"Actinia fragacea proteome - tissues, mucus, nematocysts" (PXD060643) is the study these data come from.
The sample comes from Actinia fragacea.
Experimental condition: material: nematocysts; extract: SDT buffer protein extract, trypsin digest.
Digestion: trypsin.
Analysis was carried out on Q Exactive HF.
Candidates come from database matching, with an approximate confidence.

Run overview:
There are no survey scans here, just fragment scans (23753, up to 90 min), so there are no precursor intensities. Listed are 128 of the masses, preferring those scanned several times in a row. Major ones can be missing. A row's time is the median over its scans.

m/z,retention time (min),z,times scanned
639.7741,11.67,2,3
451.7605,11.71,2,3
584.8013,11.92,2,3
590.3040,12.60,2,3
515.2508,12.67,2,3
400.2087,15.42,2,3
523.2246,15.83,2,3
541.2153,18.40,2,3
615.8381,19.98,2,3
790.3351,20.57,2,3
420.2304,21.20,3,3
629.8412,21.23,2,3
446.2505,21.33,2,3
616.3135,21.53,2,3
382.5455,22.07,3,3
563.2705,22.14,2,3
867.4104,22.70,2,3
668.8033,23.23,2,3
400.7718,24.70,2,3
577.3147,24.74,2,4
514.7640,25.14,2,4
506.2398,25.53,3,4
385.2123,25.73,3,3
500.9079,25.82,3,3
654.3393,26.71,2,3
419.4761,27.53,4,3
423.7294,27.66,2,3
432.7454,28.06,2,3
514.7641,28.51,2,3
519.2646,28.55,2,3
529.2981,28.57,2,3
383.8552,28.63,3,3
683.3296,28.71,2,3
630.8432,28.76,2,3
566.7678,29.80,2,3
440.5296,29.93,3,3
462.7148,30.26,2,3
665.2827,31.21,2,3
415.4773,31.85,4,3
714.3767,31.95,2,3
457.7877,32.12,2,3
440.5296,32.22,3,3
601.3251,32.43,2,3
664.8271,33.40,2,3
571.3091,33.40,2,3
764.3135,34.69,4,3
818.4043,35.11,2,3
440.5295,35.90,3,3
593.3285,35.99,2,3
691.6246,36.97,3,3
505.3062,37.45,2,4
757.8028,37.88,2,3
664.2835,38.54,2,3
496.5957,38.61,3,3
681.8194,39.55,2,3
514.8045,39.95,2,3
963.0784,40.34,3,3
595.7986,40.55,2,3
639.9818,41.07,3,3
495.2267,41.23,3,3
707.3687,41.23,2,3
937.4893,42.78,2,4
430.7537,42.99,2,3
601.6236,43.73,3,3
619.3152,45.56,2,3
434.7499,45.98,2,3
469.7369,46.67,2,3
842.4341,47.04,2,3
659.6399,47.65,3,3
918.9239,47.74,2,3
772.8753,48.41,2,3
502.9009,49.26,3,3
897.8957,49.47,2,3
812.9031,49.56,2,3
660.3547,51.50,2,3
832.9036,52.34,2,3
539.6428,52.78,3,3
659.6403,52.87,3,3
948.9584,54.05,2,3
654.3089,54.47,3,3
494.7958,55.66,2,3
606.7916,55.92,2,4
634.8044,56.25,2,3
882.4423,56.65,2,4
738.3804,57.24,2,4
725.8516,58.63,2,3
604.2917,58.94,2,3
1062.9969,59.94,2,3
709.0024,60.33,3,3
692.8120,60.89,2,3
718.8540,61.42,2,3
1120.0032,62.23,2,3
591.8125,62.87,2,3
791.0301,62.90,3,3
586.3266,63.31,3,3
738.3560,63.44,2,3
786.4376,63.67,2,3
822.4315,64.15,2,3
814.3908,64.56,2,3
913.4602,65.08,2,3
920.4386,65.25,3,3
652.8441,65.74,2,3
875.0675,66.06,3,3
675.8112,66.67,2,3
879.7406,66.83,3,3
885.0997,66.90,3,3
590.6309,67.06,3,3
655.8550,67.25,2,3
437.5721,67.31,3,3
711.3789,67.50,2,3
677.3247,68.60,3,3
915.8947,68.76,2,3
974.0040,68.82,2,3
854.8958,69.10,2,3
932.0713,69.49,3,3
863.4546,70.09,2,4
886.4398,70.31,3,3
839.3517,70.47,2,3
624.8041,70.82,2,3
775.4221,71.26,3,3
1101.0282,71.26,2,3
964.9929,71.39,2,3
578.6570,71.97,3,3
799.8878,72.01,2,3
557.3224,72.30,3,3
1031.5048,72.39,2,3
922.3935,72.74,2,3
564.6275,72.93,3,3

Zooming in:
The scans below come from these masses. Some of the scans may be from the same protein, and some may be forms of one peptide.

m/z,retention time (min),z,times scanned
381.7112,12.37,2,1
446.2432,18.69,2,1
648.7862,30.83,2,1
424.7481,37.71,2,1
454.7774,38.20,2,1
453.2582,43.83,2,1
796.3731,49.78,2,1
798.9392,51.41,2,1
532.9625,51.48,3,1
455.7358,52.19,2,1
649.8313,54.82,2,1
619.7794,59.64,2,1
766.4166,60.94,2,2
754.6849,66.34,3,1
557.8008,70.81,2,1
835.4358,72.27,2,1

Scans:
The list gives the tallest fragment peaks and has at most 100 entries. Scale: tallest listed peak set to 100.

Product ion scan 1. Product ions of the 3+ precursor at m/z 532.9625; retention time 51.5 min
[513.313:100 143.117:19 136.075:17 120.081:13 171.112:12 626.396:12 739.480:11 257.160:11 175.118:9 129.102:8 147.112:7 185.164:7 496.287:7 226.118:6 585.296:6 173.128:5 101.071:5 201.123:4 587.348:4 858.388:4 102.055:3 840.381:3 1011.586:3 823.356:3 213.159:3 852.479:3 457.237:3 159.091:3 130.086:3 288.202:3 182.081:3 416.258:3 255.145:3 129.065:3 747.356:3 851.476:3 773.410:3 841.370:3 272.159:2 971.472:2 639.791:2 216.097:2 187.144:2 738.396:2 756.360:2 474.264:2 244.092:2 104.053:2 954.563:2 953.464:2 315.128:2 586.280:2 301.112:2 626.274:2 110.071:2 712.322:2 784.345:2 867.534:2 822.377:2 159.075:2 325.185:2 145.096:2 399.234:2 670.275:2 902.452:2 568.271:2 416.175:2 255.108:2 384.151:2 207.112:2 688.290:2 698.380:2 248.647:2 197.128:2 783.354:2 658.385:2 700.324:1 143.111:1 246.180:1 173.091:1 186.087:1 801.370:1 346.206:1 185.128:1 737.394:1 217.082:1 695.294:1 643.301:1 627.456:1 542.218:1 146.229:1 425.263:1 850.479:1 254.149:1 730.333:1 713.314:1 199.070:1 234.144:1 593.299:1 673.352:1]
Assigned peaks:
mz,ion
175.118,y1+ +R
288.202,y2+ +I
416.258,y3+ +Q
513.313,y4+ +P
257.160,y4++
626.396,y5+ +I
739.480,y6+ +L
867.534,y7+ +Q
954.563,y8+ +S
1011.586,y9+ +G
171.112,b2+ +AV
272.159,b3+ +T
457.237,b5+ +AN
586.280,b6+ +E
643.301,b7+ +G
730.333,b8+ +S
858.388,b9+ +Q
971.472,b10+ +L
399.234,y3-NH3+
496.287,y4-NH3+
248.647,y4-NH3++
254.149,b3-H2O+
325.185,b4-H2O+
568.271,b6-H2O+
626.274,b7-NH3+
712.322,b8-H2O+
713.314,b8-NH3+
840.381,b9-H2O+
841.370,b9-NH3+
953.464,b10-H2O+
143.117,a2+
145.096,int TA-CO
173.091,int TA
173.128,int VT-CO
186.087,int AN
201.123,int VT
216.097,int SQ
226.118,int PQ
244.092,int NE
301.112,int NEG
315.128,int ANE
416.175,int TANE
101.071,Imm-Q
102.055,Imm-E
Proposed peptide: AVTANEGSQLIPQIR
P(correct): 0.99

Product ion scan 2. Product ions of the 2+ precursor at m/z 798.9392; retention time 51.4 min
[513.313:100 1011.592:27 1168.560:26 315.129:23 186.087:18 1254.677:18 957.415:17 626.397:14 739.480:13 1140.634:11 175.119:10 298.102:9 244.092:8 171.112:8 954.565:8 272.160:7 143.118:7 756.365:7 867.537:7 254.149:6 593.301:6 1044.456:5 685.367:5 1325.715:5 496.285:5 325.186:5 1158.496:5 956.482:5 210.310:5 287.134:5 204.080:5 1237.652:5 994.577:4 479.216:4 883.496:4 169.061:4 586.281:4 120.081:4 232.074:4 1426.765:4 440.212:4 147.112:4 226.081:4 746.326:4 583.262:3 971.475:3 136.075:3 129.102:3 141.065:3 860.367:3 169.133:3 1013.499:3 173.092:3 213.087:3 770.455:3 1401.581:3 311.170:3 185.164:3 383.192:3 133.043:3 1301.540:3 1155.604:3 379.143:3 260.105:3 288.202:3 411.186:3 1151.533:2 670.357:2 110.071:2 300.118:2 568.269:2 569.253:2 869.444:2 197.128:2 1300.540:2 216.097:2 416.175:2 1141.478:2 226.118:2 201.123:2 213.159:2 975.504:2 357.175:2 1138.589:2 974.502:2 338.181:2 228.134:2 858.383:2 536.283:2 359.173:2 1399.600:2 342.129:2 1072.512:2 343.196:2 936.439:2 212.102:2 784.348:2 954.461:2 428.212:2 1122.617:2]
The same neutral mass as scan 1, in a different charge state and at about the same time. Recurring here: that scan's y1+, y2+, y4+, y5+, y6+, y7+, y8+ and y9+.
Assigned peaks:
mz,ion
175.119,y1+ +R
288.202,y2+ +I
513.313,y4+ +PQ
626.397,y5+ +I
739.480,y6+ +L
867.537,y7+ +Q
954.565,y8+ +S
1011.592,y9+ +G
1140.634,y10+ +E
1254.677,y11+ +N
1325.715,y12+ +A
1426.765,y13+ +T
171.112,b2+ +AV
272.160,b3+ +T
343.196,b4+ +A
586.281,b6+ +NE
971.475,b10+
496.285,y4-NH3+
1122.617,y10-H2O+
1237.652,y11-NH3+
254.149,b3-H2O+
325.186,b4-H2O+
440.212,b5-NH3+
568.269,b6-H2O+
569.253,b6-NH3+
143.118,a2+
173.092,int TA
186.087,int AN
201.123,int VT
216.097,int SQ
226.081,int NE-H2O
226.118,int PQ
244.092,int NE
287.134,int TAN
315.129,int ANE
416.175,int TANE
Proposed peptide: AVTANEGSQLIPQIR
P(correct): 0.99

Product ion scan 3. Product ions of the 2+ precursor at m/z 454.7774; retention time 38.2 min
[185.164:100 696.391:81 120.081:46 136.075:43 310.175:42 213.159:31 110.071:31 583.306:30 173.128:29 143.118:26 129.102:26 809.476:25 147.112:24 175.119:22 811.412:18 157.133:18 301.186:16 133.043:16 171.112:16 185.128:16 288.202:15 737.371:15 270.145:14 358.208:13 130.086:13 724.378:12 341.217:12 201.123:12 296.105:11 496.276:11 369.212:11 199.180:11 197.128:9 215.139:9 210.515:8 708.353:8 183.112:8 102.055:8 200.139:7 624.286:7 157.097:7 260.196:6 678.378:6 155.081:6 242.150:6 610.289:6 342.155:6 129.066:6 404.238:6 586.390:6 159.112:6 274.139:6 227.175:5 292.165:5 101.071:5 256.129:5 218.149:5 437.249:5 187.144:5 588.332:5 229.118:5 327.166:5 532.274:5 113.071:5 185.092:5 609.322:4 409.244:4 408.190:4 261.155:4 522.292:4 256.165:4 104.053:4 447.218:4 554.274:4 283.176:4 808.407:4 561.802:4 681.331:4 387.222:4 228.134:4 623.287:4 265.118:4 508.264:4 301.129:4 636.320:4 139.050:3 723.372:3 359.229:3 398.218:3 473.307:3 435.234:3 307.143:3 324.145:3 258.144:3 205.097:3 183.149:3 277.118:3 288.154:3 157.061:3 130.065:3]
Assigned peaks:
mz,ion
147.112,y1+ +K
310.175,y2+ +Y
409.244,y3+ +V
496.276,y4+ +S
583.306,y5+ +S
696.391,y6+ +L
809.476,y7+ +L
213.159,b2+ +VL
129.102,y1-H2O+
130.086,y1-NH3+
292.165,y2-H2O+
678.378,y6-H2O+
185.164,a2+
256.129,int SSV-H2O
270.145,int LSS-H2O
274.139,int SSV
288.154,int LSS
387.222,int LSSV
136.075,Imm-Y
Proposed peptide: VLLSSVYK
P(correct): 0.99

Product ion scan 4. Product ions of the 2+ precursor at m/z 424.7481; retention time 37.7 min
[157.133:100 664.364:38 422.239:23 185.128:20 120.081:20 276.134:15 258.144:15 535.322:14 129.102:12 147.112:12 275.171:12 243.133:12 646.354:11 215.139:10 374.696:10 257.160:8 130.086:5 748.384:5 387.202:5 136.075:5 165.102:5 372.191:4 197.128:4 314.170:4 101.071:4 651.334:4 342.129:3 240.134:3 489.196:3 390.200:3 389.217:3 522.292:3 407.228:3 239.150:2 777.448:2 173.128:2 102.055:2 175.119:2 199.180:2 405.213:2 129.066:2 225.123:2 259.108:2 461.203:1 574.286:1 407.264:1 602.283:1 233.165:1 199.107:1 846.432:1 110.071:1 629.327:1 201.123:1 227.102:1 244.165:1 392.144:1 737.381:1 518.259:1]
Assigned peaks:
mz,ion
147.112,y1+ +K
275.171,y2+ +Q
422.239,y3+ +F
535.322,y4+ +I
664.364,y5+ +E
777.448,y6+ +I
185.128,b2+ +AI
314.170,b3+ +E
129.102,y1-H2O+
130.086,y1-NH3+
257.160,y2-H2O+
258.144,y2-NH3+
405.213,y3-NH3+
646.354,y5-H2O+
157.133,a2+
215.139,int IE-CO
225.123,int IE-H2O
243.133,int IE
276.134,int FQ
372.191,int EIF-H2O
389.217,int IFQ
390.200,int EIF
518.259,int EIFQ
101.071,Imm-Q
102.055,Imm-E
120.081,Imm-F
Proposed peptide: AIEIFQK
P(correct): 0.99

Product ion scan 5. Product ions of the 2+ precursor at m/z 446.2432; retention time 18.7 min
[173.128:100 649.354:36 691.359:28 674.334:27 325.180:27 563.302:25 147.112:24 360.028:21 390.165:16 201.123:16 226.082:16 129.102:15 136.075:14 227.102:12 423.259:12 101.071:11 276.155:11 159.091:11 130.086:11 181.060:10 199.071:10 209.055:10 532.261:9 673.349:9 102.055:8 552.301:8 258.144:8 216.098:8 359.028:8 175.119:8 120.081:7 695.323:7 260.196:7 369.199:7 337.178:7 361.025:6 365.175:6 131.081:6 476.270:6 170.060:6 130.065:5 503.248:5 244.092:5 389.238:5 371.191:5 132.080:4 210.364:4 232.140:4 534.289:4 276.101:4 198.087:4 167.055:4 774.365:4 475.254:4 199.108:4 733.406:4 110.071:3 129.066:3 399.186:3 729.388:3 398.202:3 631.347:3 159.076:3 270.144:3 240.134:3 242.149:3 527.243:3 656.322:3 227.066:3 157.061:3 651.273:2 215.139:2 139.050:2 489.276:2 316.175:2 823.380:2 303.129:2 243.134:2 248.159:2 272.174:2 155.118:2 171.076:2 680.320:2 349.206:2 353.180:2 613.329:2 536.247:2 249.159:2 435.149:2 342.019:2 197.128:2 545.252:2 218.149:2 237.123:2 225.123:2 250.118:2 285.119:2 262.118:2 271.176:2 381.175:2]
Assigned peaks:
mz,ion
147.112,y1+ +K
276.155,y2+ +E
389.238,y3+ +I
476.270,y4+ +S
563.302,y5+ +S
691.359,y6+ +Q
201.123,b2+ +SL
503.248,b5+ +QSS
129.102,y1-H2O+
130.086,y1-NH3+
258.144,y2-H2O+
673.349,y6-H2O+
674.334,y6-NH3+
337.178,y6-H2O++
398.202,b4-H2O+
399.186,b4-NH3+
173.128,a2+
285.119,int QSS-H2O
303.129,int QSS
101.071,Imm-Q
102.055,Imm-E
Proposed peptide: SLQSSIEK
P(correct): 0.99

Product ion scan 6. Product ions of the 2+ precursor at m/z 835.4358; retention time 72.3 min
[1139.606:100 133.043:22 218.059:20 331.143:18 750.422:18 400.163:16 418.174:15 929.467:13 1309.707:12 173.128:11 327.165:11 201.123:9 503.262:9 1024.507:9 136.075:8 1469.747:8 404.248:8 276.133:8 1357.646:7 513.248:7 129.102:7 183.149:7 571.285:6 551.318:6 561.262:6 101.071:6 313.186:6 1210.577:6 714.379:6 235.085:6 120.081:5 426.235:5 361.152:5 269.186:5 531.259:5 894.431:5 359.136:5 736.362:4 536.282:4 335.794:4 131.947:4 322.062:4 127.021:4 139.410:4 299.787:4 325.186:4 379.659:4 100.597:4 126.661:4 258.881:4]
Assigned peaks:
mz,ion
404.248,y4+
551.318,y5+ +F
714.379,y6+ +Y
929.467,y8+ +NT
1139.606,y10+ +PI
1309.707,y12+ +GL
1469.747,y13+ +C[Carbamidomethyl]
201.123,b2+ +SL
361.152,b3+ +C[Carbamidomethyl]
418.174,b4+ +G
531.259,b5+ +L
129.102,y1-H2O+
400.163,b4-H2O+
513.248,b5-H2O+
173.128,a2+
503.262,a5+
218.059,int C[Carbamidomethyl]G
325.186,int PIN
331.143,int LC[Carbamidomethyl]G
426.235,int PINT
736.362,int PINTYF
120.081,Imm-F
133.043,Imm-C(cam)
136.075,Imm-Y
Proposed peptide: SLC[Carbamidomethyl]GLPINTYFSAVK
P(correct): 0.99

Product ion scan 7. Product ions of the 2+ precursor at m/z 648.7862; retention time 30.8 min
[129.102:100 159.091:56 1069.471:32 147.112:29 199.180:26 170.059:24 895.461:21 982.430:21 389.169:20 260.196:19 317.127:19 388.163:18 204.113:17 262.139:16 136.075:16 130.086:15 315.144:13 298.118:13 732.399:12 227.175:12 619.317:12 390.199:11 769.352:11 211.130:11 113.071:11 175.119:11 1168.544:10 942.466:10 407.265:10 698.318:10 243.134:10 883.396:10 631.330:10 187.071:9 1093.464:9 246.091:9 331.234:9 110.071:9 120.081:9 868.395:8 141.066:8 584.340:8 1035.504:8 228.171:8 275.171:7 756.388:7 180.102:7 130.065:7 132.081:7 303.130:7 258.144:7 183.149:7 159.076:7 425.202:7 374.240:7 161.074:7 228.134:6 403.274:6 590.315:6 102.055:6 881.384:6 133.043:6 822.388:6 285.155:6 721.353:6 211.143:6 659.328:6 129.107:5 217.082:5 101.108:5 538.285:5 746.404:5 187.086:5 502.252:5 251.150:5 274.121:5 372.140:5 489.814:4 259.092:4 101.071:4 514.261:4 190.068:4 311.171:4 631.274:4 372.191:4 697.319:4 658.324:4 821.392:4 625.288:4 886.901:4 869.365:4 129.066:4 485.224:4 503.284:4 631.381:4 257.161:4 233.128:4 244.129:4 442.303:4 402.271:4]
Assigned peaks:
mz,ion
147.112,y1+ +K
275.171,y2+ +Q
374.240,y3+ +V
503.284,y4+ +E
590.315,y5+ +S
721.353,y6+ +M
881.384,y7+ +C[Carbamidomethyl]
982.430,y8+ +T
315.144,b2+ +WQ
129.102,y1-H2O+
130.086,y1-NH3+
257.161,y2-H2O+
258.144,y2-NH3+
1093.464,y9-NH3+
298.118,b2-NH3+
101.071,Imm-Q
101.108,Imm-K
102.055,Imm-E
133.043,Imm-C(cam)
159.091,Imm-W
Proposed peptide: WQTC[Carbamidomethyl]MSEVQK
P(correct): 0.90

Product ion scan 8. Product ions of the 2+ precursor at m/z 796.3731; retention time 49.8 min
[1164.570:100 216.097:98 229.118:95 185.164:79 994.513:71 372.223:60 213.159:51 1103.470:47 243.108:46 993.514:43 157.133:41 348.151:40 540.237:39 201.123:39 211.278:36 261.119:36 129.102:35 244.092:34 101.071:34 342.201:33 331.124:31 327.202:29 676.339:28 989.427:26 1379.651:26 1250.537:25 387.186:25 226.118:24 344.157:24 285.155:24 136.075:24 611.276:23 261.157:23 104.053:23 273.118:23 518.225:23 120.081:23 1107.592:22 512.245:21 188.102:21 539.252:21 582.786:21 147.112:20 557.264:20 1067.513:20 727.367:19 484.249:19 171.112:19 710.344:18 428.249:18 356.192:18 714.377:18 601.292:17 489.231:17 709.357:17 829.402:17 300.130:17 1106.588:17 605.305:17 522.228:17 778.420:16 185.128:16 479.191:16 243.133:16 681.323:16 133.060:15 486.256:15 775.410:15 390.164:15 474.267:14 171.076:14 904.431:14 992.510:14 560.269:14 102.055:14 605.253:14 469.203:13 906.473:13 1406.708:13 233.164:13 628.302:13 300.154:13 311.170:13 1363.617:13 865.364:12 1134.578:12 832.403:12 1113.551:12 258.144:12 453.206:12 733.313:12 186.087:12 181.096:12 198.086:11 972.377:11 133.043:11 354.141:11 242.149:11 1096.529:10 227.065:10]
Assigned peaks:
mz,ion
133.060,y1+ +N
261.119,y2+ +Q
348.151,y3+ +S
479.191,y4+ +M
865.364,y8+
273.118,b3+ +ASN
344.157,b4+ +A
557.264,b7+ +GGV
628.302,b8+ +A
727.367,b9+ +V
1113.551,b13+
243.108,y2-H2O+
244.092,y2-NH3+
331.124,y3-NH3+
539.252,b7-H2O+
540.237,b7-NH3+
611.276,b8-NH3+
709.357,b9-H2O+
710.344,b9-NH3+
1096.529,b13-NH3+
101.071,Imm-Q
102.055,Imm-E
104.053,Imm-M
Proposed peptide: ASNAGGVAVSGLEMSQN
P(correct): 0.99

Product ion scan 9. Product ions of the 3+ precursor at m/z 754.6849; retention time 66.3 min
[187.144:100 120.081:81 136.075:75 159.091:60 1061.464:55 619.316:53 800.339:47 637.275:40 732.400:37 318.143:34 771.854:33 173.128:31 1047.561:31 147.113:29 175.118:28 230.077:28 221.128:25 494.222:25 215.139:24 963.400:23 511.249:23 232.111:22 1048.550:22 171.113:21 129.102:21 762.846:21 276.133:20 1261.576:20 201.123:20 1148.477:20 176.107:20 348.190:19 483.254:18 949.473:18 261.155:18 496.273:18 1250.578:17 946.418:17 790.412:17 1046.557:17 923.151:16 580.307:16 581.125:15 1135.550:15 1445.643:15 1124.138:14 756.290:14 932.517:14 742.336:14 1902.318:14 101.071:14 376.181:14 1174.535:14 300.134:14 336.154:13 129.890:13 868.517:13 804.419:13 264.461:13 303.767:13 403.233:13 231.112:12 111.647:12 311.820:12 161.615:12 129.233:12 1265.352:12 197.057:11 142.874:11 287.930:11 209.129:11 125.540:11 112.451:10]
Assigned peaks:
mz,ion
147.113,y1+ +K
261.155,y2+ +N
376.181,y3+ +D
232.111,y4++ +S
637.275,y6+ +SS
800.339,y7+ +Y
963.400,y8+ +Y
1148.477,y10+ +NA
1445.643,y13+ +PTV
771.854,y14++ +P
215.139,b2+ +TI
129.102,y1-H2O+
762.846,y14-H2O++
187.144,a2+
483.254,int PTVNA
580.307,int PPTVNA
136.075,Imm-Y
159.091,Imm-W
Proposed peptide: TIWSMTPPTVNAYYSSSDNK
P(correct): 0.99
Likely interfering peptide: DAFQNTVLPAFER/2 at m/z 754.38, with y1+ 175.118, y5+ 619.316, y6+ 732.400, y8+ 932.517, y9+ 1046.557

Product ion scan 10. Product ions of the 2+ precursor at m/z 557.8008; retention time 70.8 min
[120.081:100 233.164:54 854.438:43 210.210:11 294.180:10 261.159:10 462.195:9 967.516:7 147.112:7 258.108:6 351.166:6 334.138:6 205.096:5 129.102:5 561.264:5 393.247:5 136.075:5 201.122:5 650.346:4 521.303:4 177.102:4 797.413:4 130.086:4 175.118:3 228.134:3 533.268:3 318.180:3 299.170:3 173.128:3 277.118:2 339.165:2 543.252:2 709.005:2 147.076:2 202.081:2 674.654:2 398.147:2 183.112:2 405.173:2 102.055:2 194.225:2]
Assigned peaks:
mz,ion
147.112,y1+ +K
294.180,y2+ +F
393.247,y3+ +V
521.303,y4+ +Q
650.346,y5+ +E
797.413,y6+ +F
854.438,y7+ +G
967.516,y8+ +L
261.159,b2+ +FL
318.180,b3+ +G
129.102,y1-H2O+
130.086,y1-NH3+
233.164,a2+
177.102,int GF-CO
205.096,int GF
228.134,int QV
258.108,int EQ
277.118,int FE
334.138,int GFE
405.173,int FEQ
462.195,int GFEQ
102.055,Imm-E
120.081,Imm-F
Proposed peptide: FLGFEQVFK
P(correct): 0.99

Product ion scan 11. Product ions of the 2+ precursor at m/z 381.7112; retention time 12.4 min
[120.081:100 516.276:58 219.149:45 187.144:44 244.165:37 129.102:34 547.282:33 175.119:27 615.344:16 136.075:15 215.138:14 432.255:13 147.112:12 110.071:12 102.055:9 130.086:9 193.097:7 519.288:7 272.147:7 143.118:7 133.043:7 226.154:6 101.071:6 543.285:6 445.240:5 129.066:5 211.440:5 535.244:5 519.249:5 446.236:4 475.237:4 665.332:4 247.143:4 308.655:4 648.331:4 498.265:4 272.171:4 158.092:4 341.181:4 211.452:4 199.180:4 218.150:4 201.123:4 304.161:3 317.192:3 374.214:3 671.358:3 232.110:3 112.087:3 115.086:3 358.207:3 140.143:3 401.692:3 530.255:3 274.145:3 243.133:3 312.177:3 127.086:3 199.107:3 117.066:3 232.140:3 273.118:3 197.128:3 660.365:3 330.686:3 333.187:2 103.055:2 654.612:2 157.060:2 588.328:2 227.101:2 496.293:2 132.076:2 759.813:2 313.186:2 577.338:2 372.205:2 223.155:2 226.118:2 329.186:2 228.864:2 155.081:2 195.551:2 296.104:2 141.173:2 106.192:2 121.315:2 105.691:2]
Assigned peaks:
mz,ion
147.112,y1+ +K
244.165,y2+ +P
358.207,y3+ +N
445.240,y4+ +S
516.276,y5+ +A
615.344,y6+ +V
247.143,b2+ +FV
519.249,b5+ +ASN
129.102,y1-H2O+
130.086,y1-NH3+
226.154,y2-H2O+
341.181,y3-NH3+
498.265,y5-H2O+
219.149,a2+
273.118,int ASN
120.081,Imm-F
Proposed peptide: FVASNPK
P(correct): 0.99

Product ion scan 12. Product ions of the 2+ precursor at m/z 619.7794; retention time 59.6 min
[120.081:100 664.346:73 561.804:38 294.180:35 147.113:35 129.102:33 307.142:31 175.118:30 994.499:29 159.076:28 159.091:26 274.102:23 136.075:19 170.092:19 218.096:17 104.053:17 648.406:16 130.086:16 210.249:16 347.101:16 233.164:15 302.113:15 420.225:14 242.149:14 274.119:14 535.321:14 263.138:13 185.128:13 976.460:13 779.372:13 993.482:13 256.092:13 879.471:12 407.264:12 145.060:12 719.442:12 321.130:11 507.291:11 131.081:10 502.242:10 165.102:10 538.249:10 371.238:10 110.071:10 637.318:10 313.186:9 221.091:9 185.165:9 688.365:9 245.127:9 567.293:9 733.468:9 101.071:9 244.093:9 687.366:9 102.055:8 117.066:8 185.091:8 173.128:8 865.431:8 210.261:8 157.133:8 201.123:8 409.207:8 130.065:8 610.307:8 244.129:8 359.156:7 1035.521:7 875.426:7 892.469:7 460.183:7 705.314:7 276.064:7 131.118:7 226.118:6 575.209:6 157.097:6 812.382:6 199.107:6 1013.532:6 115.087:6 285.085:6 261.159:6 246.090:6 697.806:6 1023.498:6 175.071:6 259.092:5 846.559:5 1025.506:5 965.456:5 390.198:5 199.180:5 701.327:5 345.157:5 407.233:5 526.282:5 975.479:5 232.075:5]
Assigned peaks:
mz,ion
147.113,y1+ +K
307.142,y2+ +C[Carbamidomethyl]
420.225,y3+ +L
567.293,y4+ +F
664.346,y5+ +P
779.372,y6+ +D
965.456,y7+ +W
159.076,b2+ +TG
274.102,b3+ +D
460.183,b4+ +W
575.209,b5+ +D
129.102,y1-H2O+
130.086,y1-NH3+
256.092,b3-H2O+
131.081,a2+
120.081,Imm-F
159.091,Imm-W
Proposed peptide: TGDWDPFLC[Carbamidomethyl]K
P(correct): 0.99
Likely interfering peptide: SGVDC[Carbamidomethyl]AIQLFK/2 at m/z 619.32, with b2+ 145.060, b3+ 244.129, y2+ 294.180, b4+ 359.156, y3+ 407.264, y4+ 535.321, y5+ 648.406, y6+ 719.442, y7+ 879.471, y8+ 994.499

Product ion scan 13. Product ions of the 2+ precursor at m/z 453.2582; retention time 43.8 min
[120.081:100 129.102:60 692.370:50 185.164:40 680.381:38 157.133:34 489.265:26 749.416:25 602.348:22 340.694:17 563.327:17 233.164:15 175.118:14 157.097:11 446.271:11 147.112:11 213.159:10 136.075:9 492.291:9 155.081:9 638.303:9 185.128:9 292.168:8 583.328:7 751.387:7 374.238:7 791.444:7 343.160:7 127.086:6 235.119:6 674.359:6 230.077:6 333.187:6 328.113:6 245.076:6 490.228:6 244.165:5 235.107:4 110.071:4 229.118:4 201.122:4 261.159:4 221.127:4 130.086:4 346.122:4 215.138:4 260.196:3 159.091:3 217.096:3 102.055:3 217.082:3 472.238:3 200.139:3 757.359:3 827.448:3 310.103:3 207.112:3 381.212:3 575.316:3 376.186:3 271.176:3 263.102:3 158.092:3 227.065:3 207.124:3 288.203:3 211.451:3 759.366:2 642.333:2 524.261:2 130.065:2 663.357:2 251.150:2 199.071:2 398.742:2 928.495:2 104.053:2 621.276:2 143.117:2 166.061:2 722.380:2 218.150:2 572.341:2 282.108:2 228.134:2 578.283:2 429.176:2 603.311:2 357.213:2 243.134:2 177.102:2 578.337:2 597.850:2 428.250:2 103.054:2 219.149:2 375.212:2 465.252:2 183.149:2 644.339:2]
Assigned peaks:
mz,ion
147.112,y1+ +K
260.196,y2+ +L
374.238,y3+ +N
489.265,y4+ +D
602.348,y5+ +I
749.416,y6+ +F
375.212,y6++
157.097,b2+ +GV
130.086,y1-NH3+
357.213,y3-NH3+
472.238,y4-NH3+
129.102,a2+
343.160,int IDN
376.186,int FID
490.228,int FIDN
120.081,Imm-F
Proposed peptide: GVFIDNLK
P(correct): 0.95

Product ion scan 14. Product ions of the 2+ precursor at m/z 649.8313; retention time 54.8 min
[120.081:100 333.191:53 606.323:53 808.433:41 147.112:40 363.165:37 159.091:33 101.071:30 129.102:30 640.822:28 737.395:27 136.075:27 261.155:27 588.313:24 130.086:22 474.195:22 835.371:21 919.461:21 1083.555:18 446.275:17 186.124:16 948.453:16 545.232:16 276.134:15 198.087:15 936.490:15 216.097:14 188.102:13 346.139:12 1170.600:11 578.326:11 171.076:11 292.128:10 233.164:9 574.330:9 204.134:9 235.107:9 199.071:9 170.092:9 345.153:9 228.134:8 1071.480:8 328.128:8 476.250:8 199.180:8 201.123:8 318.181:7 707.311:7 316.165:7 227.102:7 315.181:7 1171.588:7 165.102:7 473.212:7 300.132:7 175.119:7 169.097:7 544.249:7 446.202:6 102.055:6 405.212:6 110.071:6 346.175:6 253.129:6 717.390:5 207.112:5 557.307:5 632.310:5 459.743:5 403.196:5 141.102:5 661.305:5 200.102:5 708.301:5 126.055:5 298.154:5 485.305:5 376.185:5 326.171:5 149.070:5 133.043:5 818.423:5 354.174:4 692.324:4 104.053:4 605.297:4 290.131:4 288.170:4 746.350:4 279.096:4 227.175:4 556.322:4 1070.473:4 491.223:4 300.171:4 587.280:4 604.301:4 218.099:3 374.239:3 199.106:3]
Assigned peaks:
mz,ion
147.112,y1+ +K
333.191,y2+ +W
446.275,y3+ +I
574.330,y4+ +Q
737.395,y5+ +Y
808.433,y6+ +A
936.490,y7+ +Q
1083.555,y8+ +F
1170.600,y9+ +S
216.097,b2+ +QS
363.165,b3+ +F
491.223,b4+ +Q
129.102,y1-H2O+
130.086,y1-NH3+
315.181,y2-H2O+
316.165,y2-NH3+
556.322,y4-H2O+
557.307,y4-NH3+
919.461,y7-NH3+
198.087,b2-H2O+
199.071,b2-NH3+
345.153,b3-H2O+
346.139,b3-NH3+
473.212,b4-H2O+
474.195,b4-NH3+
544.249,b5-H2O+
545.232,b5-NH3+
707.311,b6-H2O+
708.301,b6-NH3+
835.371,b7-H2O+
948.453,b8-H2O+
101.071,a1+
188.102,a2+
640.822,precursor-H2O++
200.102,int QA
207.112,int SF-CO
235.107,int SF
276.134,int FQ
292.128,int YQ
300.171,int IW
405.212,int YQI
476.250,int AYQI
120.081,Imm-F
136.075,Imm-Y
159.091,Imm-W
Proposed peptide: QSFQAYQIWK
P(correct): 0.99

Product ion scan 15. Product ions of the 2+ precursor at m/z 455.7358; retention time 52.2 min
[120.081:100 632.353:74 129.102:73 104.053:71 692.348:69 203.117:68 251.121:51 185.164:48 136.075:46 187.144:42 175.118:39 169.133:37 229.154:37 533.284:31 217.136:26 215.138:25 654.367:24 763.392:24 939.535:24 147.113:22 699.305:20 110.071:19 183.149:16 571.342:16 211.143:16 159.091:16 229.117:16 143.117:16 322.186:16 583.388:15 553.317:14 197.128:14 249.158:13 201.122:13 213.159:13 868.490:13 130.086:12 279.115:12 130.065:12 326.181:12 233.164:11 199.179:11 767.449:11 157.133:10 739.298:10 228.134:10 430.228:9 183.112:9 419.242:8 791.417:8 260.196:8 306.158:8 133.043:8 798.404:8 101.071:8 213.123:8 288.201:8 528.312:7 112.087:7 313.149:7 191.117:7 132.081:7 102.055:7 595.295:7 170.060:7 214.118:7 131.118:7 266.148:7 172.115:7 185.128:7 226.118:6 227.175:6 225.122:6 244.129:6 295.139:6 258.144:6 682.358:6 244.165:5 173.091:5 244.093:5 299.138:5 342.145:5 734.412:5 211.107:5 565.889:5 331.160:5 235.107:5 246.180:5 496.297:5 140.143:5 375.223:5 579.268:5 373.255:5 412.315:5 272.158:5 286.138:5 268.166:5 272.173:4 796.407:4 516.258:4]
Assigned peaks:
mz,ion
175.118,y1+ +R
306.158,y2+ +M
419.242,y3+ +L
533.284,y4+ +N
632.353,y5+ +V
763.392,y6+ +M
279.115,b2+ +FM
516.258,y4-NH3+
251.121,a2+
104.053,Imm-M
112.087,Imm-R-NH3
120.081,Imm-F
Proposed peptide: FMVNLMR
P(correct): 0.99

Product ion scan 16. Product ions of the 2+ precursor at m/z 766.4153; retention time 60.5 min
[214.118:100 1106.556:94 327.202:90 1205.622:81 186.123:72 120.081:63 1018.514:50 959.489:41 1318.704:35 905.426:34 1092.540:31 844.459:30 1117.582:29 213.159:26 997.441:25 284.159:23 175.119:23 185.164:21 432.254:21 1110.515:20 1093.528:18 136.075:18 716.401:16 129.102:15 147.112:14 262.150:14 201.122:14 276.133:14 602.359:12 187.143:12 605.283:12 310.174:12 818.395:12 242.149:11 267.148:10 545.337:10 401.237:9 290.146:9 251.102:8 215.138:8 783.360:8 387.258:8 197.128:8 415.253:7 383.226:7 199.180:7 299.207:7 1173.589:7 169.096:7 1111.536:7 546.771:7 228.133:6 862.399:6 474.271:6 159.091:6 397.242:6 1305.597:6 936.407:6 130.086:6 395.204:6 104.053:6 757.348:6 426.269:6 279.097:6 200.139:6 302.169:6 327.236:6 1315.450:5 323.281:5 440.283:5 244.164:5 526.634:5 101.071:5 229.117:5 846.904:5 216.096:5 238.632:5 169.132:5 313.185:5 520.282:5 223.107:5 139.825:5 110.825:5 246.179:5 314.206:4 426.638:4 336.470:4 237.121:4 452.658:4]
Assigned peaks:
mz,ion
175.119,y1+ +R
262.150,y2+ +S
432.254,y4+ +GI
545.337,y5+ +I
602.359,y6+ +G
716.401,y7+ +N
844.459,y8+ +Q
959.489,y9+ +D
1106.556,y10+ +F
1205.622,y11+ +V
1318.704,y12+ +I
214.118,b2+ +NV
327.202,b3+ +I
426.269,b4+ +V
310.174,b3-NH3+
186.123,a2+
299.207,a3+
185.164,int VI-CO
201.122,int IS
213.159,int VI
228.133,int GIG
101.071,Imm-Q
120.081,Imm-F
Proposed peptide: NVIVFDQNGIGISR
P(correct): 0.99

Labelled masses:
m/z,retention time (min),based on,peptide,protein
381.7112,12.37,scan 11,FVASNPK,Probable glycerol kinase (A0A6P8INL1)
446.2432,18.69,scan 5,SLQSSIEK,NHP2-like protein 1 (A0A6P8IUJ9)
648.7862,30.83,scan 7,WQTC[Carbamidomethyl]MSEVQK,Endothelin-converting enzyme homolog isoform X1 (A0A6P8IYD3)
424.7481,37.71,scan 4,AIEIFQK,Glutamate dehydrogenase (A0A6P8IH17)
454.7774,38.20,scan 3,VLLSSVYK,Probable glycerol kinase (A0A6P8INL1)
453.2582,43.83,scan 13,GVFIDNLK,Endothelin-converting enzyme homolog isoform X1 (A0A6P8IYD3)
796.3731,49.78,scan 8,ASNAGGVAVSGLEMSQN,Glutamate dehydrogenase (A0A6P8IH17)
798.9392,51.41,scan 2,AVTANEGSQLIPQIR,NHP2-like protein 1 (A0A6P8IUJ9)
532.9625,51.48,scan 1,AVTANEGSQLIPQIR,NHP2-like protein 1 (A0A6P8IUJ9)
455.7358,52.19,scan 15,FMVNLMR,Endothelin-converting enzyme homolog isoform X1 (A0A6P8IYD3)
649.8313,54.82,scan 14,QSFQAYQIWK,Endothelin-converting enzyme homolog isoform X1 (A0A6P8IYD3)
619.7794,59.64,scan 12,TGDWDPFLC[Carbamidomethyl]K,Probable glycerol kinase (A0A6P8INL1)
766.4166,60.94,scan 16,NVIVFDQNGIGISR,Endothelin-converting enzyme homolog isoform X1 (A0A6P8IYD3)
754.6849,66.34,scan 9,TIWSMTPPTVNAYYSSSDNK,Endothelin-converting enzyme homolog isoform X1 (A0A6P8IYD3)
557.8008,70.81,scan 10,FLGFEQVFK,Glutamate dehydrogenase (A0A6P8IH17)
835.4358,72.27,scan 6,SLC[Carbamidomethyl]GLPINTYFSAVK,Probable glycerol kinase (A0A6P8INL1)

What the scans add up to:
- Scans 1, 2 and 5: 2 peptides of NHP2-like protein 1 (LOC116304264, A0A6P8IUJ9, Actinia tenebrosa). These scans cover residues 103-125 of its 128 residues.
- Scans 3, 6, 11 and 12: 4 peptides of Probable glycerol kinase (LOC116303129, A0A6P8INL1, Actinia tenebrosa). These scans cover residues 102-109, 169-175, 183-197 and 256-265 of its 595 residues.
- Scans 4, 8 and 10: 3 peptides of Glutamate dehydrogenase (LOC116301251, A0A6P8IH17, Actinia tenebrosa). These scans cover residues 149-157, 396-402 and 412-428 of its 490 residues.
- Scans 7, 9, 13, 14, 15 and 16: 6 peptides of Endothelin-converting enzyme homolog isoform X1 (LOC116305239, A0A6P8IYD3, Actinia tenebrosa). These scans cover residues 267-280, 300-306, 449-458, 490-497, 573-592 and 694-703 of its 788 residues.